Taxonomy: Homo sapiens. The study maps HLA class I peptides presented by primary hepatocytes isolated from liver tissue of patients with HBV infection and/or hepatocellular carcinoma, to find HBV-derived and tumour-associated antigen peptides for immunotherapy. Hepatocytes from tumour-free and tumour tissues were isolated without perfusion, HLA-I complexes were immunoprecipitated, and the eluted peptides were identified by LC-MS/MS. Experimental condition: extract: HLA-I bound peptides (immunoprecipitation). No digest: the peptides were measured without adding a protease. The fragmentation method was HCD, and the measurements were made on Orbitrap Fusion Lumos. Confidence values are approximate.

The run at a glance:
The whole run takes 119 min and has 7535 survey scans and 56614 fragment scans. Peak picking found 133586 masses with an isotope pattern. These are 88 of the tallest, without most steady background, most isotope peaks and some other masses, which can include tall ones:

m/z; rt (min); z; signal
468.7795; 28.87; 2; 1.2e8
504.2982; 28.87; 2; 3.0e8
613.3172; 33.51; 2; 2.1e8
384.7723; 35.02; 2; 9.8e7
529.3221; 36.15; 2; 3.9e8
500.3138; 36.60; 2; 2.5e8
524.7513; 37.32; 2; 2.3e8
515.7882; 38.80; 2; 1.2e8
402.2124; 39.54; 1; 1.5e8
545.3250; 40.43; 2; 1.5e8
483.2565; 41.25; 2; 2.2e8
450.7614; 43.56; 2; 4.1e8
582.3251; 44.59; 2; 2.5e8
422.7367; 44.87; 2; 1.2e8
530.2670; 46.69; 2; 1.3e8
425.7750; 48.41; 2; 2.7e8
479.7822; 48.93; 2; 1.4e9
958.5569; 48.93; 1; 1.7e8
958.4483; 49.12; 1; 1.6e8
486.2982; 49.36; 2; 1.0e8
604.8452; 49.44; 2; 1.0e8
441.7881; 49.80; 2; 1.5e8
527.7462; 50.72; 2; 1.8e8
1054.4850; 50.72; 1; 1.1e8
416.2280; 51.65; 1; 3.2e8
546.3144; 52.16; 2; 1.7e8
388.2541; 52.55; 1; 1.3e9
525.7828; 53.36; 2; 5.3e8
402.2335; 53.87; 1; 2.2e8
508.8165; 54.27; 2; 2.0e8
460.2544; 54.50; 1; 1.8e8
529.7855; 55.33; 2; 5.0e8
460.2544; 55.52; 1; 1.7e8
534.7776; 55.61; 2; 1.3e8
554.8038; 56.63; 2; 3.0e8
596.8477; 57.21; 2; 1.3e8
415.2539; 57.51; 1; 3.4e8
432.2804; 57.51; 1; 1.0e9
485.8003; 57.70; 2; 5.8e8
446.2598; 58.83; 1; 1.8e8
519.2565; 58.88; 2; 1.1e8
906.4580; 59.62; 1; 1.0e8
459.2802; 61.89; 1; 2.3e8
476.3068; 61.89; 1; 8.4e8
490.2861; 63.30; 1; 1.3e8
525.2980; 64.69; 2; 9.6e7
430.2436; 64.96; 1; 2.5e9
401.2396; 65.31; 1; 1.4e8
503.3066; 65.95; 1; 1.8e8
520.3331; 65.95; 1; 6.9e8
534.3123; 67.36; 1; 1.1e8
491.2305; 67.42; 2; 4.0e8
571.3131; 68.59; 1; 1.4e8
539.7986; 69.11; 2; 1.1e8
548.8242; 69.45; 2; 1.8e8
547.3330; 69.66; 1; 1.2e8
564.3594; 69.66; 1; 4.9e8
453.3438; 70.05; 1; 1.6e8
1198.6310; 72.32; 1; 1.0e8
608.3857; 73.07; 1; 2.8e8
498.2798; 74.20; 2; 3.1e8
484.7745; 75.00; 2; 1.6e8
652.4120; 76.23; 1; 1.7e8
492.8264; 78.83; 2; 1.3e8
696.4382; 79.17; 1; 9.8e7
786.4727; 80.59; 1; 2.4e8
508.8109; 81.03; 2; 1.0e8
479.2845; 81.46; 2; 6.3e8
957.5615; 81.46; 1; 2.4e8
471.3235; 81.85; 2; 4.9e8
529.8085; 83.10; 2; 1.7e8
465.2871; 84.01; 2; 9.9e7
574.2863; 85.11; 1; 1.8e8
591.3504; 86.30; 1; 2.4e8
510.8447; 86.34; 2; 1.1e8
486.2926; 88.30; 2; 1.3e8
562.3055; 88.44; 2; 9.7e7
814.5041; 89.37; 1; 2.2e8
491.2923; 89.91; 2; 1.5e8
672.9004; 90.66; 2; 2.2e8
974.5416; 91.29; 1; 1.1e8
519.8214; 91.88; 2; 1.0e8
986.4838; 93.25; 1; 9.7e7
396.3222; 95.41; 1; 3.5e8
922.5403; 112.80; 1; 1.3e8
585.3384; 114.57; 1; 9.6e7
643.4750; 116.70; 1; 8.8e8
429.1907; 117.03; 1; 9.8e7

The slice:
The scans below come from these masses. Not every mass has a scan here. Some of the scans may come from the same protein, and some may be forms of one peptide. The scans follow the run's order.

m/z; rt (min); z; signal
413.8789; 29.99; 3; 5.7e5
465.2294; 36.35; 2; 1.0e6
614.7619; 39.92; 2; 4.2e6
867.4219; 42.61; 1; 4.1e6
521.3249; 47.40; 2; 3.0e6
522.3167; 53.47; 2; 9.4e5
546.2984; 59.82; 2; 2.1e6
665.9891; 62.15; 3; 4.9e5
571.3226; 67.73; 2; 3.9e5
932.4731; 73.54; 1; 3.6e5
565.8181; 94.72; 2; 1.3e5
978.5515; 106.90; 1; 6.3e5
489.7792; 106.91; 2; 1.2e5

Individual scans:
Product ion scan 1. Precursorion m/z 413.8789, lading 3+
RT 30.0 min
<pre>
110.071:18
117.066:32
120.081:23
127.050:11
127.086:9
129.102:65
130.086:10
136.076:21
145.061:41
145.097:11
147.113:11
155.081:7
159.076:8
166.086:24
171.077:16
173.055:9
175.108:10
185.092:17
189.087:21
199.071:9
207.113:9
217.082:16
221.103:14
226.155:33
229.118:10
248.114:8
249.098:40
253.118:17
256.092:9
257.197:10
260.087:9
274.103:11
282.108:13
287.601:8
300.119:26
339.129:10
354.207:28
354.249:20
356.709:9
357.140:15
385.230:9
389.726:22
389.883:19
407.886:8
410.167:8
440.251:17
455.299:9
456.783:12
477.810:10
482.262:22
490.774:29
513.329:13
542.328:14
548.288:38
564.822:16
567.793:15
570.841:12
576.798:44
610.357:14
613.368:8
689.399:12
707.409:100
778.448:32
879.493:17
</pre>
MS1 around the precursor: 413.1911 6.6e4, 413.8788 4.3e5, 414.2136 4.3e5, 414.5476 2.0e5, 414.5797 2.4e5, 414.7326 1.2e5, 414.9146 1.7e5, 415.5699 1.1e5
Annotated peaks: [(166.09, "y1"), (253.12, "y2"), (482.26, "y4"), (610.36, "y5"), (707.41, "y6"), (354.21, "y6²⁺"), (778.45, "y7"), (389.73, "y7²⁺"), (879.49, "y8"), (440.25, "y8²⁺"), (490.77, "y9²⁺"), (548.29, "y10²⁺"), (576.80, "y11²⁺"), (145.06, "b2"), (260.09, "b3"), (689.40, "y6-H2O"), (567.79, "y11-H2O²⁺"), (127.05, "b2-H2O"), (117.07, "a2"), (171.08, "internal TS-H2O"), (173.06, "internal GD"), (189.09, "internal TS"), (199.07, "internal DT-H2O"), (217.08, "internal DT"), (226.16, "internal PK"), (256.09, "internal GDT-H2O"), (257.20, "internal KK"), (274.10, "internal GDT"), (354.25, "internal PKK"), (455.30, "internal PKKT"), (542.33, "internal PKKTS"), (120.08, "imm(F)")]
Match: SGDTTAPKKTSF [very strong, 99%]
From: NADH dehydrogenase [ubiquinone] flavoprotein 1, mitochondrial (NDUFV1, P49821)

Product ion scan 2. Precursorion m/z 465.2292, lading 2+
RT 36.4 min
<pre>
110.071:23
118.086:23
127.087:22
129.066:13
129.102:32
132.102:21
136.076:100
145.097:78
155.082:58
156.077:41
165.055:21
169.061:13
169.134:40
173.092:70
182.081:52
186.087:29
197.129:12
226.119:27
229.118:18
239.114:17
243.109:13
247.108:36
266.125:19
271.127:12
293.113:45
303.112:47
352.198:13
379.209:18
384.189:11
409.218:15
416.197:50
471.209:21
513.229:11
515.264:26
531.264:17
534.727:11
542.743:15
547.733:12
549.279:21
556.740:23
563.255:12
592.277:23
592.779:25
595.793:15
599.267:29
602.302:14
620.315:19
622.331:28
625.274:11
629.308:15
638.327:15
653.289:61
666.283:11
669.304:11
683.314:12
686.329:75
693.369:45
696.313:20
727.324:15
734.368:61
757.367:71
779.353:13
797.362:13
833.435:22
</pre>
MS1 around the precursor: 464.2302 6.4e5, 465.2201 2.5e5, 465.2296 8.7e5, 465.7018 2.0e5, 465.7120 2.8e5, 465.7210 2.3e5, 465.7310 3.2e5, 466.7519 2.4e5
Annotated peaks: [(156.08, "y1"), (303.11, "y2"), (416.20, "y3"), (515.26, "y4"), (629.31, "y5"), (686.33, "y6"), (757.37, "y7"), (173.09, "b2"), (239.11, "y2-CH4SO"), (352.20, "y3-CH4SO"), (622.33, "y6-CH4SO"), (669.30, "y6-NH3"), (693.37, "y7-CH4SO"), (155.08, "b2-H2O"), (226.12, "b3-H2O"), (145.10, "a2"), (243.11, "internal AGN"), (110.07, "imm(H)")]
Match: ATAGNVLM(ox)H [very strong, 99%]
From: Solute carrier family 38 member 10 (SLC38A10, Q9HBR0)

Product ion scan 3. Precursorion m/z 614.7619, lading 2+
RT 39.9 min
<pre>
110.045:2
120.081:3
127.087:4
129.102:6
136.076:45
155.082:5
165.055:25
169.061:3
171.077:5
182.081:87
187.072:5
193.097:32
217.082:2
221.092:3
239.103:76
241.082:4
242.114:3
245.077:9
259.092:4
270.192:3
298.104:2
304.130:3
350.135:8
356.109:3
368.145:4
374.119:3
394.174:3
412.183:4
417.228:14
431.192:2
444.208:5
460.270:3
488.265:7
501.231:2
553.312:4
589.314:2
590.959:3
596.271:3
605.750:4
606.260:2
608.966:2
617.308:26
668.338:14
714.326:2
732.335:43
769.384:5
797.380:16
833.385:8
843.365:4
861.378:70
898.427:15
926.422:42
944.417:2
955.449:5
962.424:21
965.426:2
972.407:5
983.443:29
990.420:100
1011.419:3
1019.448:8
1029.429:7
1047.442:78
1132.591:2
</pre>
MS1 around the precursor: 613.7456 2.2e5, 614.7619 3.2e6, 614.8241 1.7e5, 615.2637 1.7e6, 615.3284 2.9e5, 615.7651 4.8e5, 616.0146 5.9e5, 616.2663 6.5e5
Annotated peaks: [(182.08, "y1"), (239.10, "y2"), (368.15, "y3"), (270.19, "b2"), (417.23, "b3"), (488.27, "b4"), (617.31, "b5"), (732.34, "b6"), (861.38, "b7"), (431.19, "b7²⁺"), (990.42, "b8"), (1047.44, "b9"), (221.09, "y2-H2O"), (350.14, "y3-H2O"), (553.31, "b5-CH4SO"), (668.34, "b6-CH4SO"), (714.33, "b6-H2O"), (797.38, "b7-CH4SO"), (843.37, "b7-H2O"), (926.42, "b8-CH4SO"), (972.41, "b8-H2O"), (983.44, "b9-CH4SO"), (1029.43, "b9-H2O"), (460.27, "a4"), (589.31, "a5"), (833.39, "a7"), (962.42, "a8"), (1019.45, "a9"), (605.75, "p-H2O²⁺"), (169.06, "internal EG-H2O"), (187.07, "internal EG"), (217.08, "internal ED-CO"), (241.08, "internal EE-H2O"), (245.08, "internal ED"), (259.09, "internal EE"), (356.11, "internal EDE-H2O"), (374.12, "internal EDE"), (136.08, "imm(Y)")]
Match: RLM(ox)AEDEEGY [very strong, 99%]
From: SWI/SNF-related matrix-associated actin-dependent regulator of chromatin subfamily A member 2 (SMARCA2, P51531) (or a close relative)

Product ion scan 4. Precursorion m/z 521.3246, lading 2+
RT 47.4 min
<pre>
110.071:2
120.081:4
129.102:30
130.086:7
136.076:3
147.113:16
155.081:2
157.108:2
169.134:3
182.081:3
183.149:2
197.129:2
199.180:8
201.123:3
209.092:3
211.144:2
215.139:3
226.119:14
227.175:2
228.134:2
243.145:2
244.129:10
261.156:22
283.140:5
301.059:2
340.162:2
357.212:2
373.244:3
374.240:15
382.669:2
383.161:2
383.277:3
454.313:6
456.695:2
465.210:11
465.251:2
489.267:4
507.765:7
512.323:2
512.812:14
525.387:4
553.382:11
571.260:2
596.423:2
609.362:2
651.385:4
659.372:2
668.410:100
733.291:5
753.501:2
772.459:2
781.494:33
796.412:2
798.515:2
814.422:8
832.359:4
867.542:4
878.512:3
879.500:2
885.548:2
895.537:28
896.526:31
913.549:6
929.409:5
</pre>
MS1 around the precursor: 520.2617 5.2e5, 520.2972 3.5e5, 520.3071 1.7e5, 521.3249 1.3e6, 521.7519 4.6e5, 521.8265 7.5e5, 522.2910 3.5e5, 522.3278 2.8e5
Annotated peaks: [(147.11, "y1"), (261.16, "y2"), (374.24, "y3"), (489.27, "y4"), (659.37, "y6"), (772.46, "y7"), (885.55, "y8"), (383.28, "b3"), (454.31, "b4"), (553.38, "b5"), (668.41, "b6"), (781.49, "b7"), (895.54, "b8"), (129.10, "y1-H2O"), (130.09, "y1-NH3"), (243.15, "y2-H2O"), (244.13, "y2-NH3"), (357.21, "y3-NH3"), (651.39, "b6-NH3"), (878.51, "b8-NH3"), (525.39, "a5"), (753.50, "a7"), (867.54, "a8"), (512.32, "p-H2O²⁺"), (512.81, "p-NH3²⁺"), (199.18, "internal II-CO"), (227.18, "internal II"), (228.13, "internal IN")]
Match: RIIAVDINK [very strong, 99%]
From: All-trans-retinol dehydrogenase [NAD(+)] ADH1B (ADH1B, P00325) (or a close relative)

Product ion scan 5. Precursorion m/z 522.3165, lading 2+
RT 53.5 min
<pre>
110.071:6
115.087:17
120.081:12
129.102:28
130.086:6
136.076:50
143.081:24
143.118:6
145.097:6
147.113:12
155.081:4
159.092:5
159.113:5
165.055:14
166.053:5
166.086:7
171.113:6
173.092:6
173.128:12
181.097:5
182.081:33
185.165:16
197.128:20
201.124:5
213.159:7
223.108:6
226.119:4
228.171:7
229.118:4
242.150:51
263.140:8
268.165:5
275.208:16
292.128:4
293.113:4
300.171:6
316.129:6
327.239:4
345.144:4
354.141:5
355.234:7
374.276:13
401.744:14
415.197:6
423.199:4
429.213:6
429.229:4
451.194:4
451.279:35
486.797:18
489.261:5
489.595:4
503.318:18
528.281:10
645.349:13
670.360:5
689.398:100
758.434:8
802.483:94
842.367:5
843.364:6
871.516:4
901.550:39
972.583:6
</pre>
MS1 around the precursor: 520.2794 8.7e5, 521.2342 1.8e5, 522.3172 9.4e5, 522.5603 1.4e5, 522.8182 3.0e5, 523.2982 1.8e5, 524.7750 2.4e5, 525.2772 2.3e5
Annotated peaks: [(147.11, "y1"), (275.21, "y2"), (374.28, "y3"), (503.32, "y4"), (689.40, "y5"), (802.48, "y6"), (401.74, "y6²⁺"), (901.55, "y7"), (451.28, "y7²⁺"), (972.58, "y8"), (486.80, "y8²⁺"), (143.08, "b2"), (242.15, "b3"), (355.23, "b4"), (670.36, "b6"), (129.10, "y1-H2O"), (130.09, "y1-NH3"), (115.09, "a2"), (327.24, "a4"), (143.12, "internal AV-CO"), (171.11, "internal AV"), (185.17, "internal VL-CO"), (201.12, "internal EV-CO"), (213.16, "internal VL"), (228.17, "internal VK"), (229.12, "internal EV"), (300.17, "internal LW"), (316.13, "internal WE"), (415.20, "internal WEV"), (429.21, "internal LWE"), (528.28, "internal VLWE"), (159.09, "imm(W)")]
Match: AAVLWEVKK [very strong, 99%]
From: All-trans-retinol dehydrogenase [NAD(+)] ADH1B (ADH1B, P00325)

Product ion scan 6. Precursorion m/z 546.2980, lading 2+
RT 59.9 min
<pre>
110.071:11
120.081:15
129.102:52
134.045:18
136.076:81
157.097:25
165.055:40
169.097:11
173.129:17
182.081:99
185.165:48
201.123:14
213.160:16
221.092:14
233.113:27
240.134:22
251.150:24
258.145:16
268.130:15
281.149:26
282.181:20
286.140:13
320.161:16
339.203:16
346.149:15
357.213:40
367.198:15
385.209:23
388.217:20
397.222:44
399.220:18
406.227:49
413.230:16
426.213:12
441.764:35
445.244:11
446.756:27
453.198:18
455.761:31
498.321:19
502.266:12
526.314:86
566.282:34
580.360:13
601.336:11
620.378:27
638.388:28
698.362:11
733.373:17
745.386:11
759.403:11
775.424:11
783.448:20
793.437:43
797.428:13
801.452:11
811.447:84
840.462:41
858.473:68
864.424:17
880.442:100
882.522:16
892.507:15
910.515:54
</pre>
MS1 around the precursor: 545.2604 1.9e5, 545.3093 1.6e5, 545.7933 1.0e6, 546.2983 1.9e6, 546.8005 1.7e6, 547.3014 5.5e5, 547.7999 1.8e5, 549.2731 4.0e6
Annotated peaks: [(182.08, "y1"), (281.15, "y2"), (566.28, "y5"), (413.23, "b3"), (526.31, "b4"), (811.45, "b7"), (406.23, "b7²⁺"), (910.52, "b8"), (455.76, "b8²⁺"), (793.44, "b7-H2O"), (397.22, "b7-H2O²⁺"), (892.51, "b8-H2O"), (446.76, "b8-H2O²⁺"), (498.32, "a4"), (783.45, "a7"), (882.52, "a8"), (268.13, "internal PST-H2O"), (286.14, "internal PST"), (385.21, "internal PSTV"), (110.07, "imm(H)"), (120.08, "imm(F)"), (136.08, "imm(Y)")]
Match: KFHIPSTVY [very strong, 99%]
From: Leukocyte immunoglobulin-like receptor subfamily B member 5 (LILRB5, O75023)

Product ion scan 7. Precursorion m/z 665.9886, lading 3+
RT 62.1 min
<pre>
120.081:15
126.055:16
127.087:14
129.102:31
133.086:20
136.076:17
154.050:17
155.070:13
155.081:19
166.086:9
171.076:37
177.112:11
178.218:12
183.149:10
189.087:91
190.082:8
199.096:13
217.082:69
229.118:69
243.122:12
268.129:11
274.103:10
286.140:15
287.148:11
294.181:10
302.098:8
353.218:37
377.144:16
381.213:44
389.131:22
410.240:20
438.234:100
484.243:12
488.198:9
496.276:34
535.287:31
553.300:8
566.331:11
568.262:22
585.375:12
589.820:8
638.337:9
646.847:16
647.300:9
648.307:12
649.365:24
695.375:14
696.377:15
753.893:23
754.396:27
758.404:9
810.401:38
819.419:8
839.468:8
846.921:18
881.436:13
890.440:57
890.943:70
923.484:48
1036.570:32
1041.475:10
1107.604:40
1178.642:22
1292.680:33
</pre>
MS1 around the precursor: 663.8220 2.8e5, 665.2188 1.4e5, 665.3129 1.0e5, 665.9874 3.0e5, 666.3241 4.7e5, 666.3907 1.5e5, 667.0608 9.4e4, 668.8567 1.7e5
Annotated peaks: [(166.09, "y1"), (294.18, "y2"), (566.33, "y5"), (695.38, "y6"), (810.40, "y7"), (923.48, "y8"), (1036.57, "y9"), (1107.60, "y10"), (1178.64, "y11"), (589.82, "y11²⁺"), (1292.68, "y12"), (646.85, "y12²⁺"), (696.38, "y13²⁺"), (753.89, "y14²⁺"), (846.92, "y16²⁺"), (890.44, "y17²⁺"), (217.08, "b2"), (638.34, "y12-NH3²⁺"), (881.44, "y17-H2O²⁺"), (189.09, "a2"), (274.10, "internal ESG"), (302.10, "internal GED"), (389.13, "internal SGED"), (120.08, "imm(F)"), (754.40, "y14²⁺ 13C"), (890.94, "y17²⁺ 13C")]
Match: SESGEDVNAAILDESGKKF [very strong, 99%]
From: Protein disulfide-isomerase A4 (PDIA4, P13667)

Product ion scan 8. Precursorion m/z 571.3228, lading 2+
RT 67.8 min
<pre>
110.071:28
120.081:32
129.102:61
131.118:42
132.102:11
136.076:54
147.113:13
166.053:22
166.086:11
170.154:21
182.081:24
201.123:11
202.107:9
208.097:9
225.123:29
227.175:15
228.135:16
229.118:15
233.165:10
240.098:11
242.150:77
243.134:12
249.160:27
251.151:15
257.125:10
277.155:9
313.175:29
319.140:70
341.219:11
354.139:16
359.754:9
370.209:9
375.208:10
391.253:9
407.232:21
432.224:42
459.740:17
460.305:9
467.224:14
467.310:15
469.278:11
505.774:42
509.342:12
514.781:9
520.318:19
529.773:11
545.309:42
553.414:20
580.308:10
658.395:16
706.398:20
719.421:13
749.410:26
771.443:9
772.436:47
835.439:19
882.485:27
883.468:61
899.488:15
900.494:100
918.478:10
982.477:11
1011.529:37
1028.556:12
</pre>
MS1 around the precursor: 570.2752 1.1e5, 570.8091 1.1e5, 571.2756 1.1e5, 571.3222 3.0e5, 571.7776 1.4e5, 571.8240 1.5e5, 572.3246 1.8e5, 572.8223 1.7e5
Annotated peaks: [(182.08, "y1"), (319.14, "y2"), (432.22, "y3"), (545.31, "y4"), (658.40, "y5"), (772.44, "y6"), (900.49, "y7"), (1028.56, "y8"), (514.78, "y8²⁺"), (242.15, "b2"), (370.21, "b3"), (883.47, "y7-NH3"), (1011.53, "y8-NH3"), (225.12, "b2-NH3"), (467.22, "b4-NH3"), (580.31, "b5-NH3"), (227.18, "internal LI"), (228.14, "internal NL"), (251.15, "internal LH"), (257.13, "internal QQ"), (341.22, "internal NLI"), (469.28, "internal QNLI"), (110.07, "imm(H)"), (136.08, "imm(Y)")]
Match: IQQNLILHY [very strong, 99%]
From: Zinc finger protein 292 (ZNF292, O60281)

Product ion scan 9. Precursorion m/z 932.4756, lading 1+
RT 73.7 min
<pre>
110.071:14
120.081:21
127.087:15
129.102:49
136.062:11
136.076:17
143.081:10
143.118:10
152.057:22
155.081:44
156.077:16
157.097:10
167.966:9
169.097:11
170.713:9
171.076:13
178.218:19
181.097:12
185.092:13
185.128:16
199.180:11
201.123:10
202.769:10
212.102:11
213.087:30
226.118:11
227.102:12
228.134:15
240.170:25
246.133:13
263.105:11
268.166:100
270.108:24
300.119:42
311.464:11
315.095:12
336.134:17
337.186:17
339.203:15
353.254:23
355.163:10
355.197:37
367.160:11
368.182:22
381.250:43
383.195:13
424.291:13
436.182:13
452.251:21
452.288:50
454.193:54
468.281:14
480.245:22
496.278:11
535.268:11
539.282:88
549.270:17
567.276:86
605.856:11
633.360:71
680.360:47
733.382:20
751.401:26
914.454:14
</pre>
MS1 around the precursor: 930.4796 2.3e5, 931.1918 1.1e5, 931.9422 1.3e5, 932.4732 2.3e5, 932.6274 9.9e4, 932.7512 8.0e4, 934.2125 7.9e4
Annotated peaks: [(633.36, "y6"), (185.09, "b2"), (300.12, "b3"), (454.19, "b5"), (567.28, "b6"), (680.36, "b7"), (751.40, "b8"), (436.18, "b5-H2O"), (549.27, "b6-H2O"), (733.38, "b8-H2O"), (157.10, "a2"), (539.28, "a6"), (914.45, "p-H2O"), (268.17, "internal PGI"), (270.11, "internal DPG"), (367.16, "internal PDPG"), (381.25, "internal PGIL"), (383.20, "internal DPGI"), (452.29, "internal PGILA"), (480.25, "internal PDPGI"), (136.08, "imm(Y)")]
Match: SPDPGILAY [very strong, 99%]
From: Calcium-independent phospholipase A2-gamma (PNPLA8, Q9NP80)

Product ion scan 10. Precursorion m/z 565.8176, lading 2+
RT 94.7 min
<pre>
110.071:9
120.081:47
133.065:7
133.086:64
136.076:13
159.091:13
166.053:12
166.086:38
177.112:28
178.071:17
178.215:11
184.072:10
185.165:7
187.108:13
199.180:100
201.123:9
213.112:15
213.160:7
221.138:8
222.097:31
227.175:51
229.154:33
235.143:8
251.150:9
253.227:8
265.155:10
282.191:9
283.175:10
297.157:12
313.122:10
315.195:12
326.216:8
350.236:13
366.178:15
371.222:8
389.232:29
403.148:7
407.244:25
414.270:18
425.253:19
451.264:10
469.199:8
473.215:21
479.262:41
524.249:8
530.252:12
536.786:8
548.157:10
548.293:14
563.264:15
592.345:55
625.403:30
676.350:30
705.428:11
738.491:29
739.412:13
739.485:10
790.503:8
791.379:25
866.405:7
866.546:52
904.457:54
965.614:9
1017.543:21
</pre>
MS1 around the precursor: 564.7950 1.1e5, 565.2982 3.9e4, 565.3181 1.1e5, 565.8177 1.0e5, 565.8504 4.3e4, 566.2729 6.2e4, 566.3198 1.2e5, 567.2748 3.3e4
Annotated peaks: [(166.05, "y1"), (313.12, "y2"), (563.26, "y4"), (676.35, "y5"), (791.38, "y6"), (904.46, "y7"), (1017.54, "y8"), (227.18, "b2"), (705.43, "b6"), (199.18, "a2"), (366.18, "internal DIH"), (479.26, "internal LDIH"), (110.07, "imm(H)"), (120.08, "imm(F)")]
Match: ILLDIHIFM(ox) [very strong, 99%]
From: Cytoskeleton-associated protein 5 (CKAP5, Q14008)
Likely interfering peptide: RIIEILQVF (2+), giving y1 166.09, y2 265.16, b5 625.40, b6 738.49, b7 866.55, b8 965.61

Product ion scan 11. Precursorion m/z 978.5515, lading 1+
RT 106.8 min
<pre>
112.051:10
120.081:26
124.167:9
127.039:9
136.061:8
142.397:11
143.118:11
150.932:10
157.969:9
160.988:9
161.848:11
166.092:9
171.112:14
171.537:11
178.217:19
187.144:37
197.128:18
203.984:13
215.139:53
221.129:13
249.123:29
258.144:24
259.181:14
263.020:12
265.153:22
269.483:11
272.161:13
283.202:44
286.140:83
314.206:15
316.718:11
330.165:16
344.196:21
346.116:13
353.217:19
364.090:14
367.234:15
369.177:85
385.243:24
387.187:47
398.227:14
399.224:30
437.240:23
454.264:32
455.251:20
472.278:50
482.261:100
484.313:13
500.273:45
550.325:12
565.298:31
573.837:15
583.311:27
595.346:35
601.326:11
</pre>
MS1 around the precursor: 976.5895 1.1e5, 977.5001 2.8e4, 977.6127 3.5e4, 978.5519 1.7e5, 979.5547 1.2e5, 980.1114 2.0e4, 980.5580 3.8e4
Annotated peaks: [(265.15, "y2"), (215.14, "b2"), (330.17, "b3"), (387.19, "b4"), (500.27, "b5"), (369.18, "b4-H2O"), (482.26, "b5-H2O"), (595.35, "b6-H2O"), (187.14, "a2"), (472.28, "a5"), (286.14, "internal LDG"), (385.24, "internal GLLT"), (399.22, "internal LDGL"), (120.08, "imm(F)")]
Match: TLDGLLTFV [very strong, 98%]
From: Leukocyte immunoglobulin-like receptor subfamily B member 5 (LILRB5, O75023)

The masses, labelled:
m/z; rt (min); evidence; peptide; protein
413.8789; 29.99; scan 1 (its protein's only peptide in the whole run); SGDTTAPKKTSF; NDUFV1 (rests on one peptide)
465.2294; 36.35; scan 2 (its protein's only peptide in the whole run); ATAGNVLM(ox)H; SLC38A10 (rests on one peptide)
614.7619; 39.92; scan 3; RLM(ox)AEDEEGY; SMARCA2 (or a close relative)
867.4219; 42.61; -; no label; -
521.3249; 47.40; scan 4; RIIAVDINK; ADH1B (or a close relative)
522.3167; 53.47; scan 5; AAVLWEVKK; ADH1B
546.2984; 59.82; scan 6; KFHIPSTVY; LILRB5
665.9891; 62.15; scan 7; SESGEDVNAAILDESGKKF; PDIA4
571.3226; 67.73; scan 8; IQQNLILHY; ZNF292
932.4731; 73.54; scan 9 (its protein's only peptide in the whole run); SPDPGILAY; PNPLA8 (rests on one peptide)
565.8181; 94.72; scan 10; ILLDIHIFM(ox); CKAP5
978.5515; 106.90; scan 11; TLDGLLTFV; LILRB5
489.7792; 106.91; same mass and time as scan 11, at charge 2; TLDGLLTFV; LILRB5

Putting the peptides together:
- Scans 4 and 5: 2 peptides of All-trans-retinol dehydrogenase [NAD(+)] ADH1B (ADH1B, P00325). These scans cover residues 12-20 and 219-227 of its 375 residues. 1 of the peptides could also come from a close relative.
- Scans 6 and 11: 2 peptides of Leukocyte immunoglobulin-like receptor subfamily B member 5 (LILRB5, O75023). These scans cover residues 82-90 and 146-154 of its 590 residues.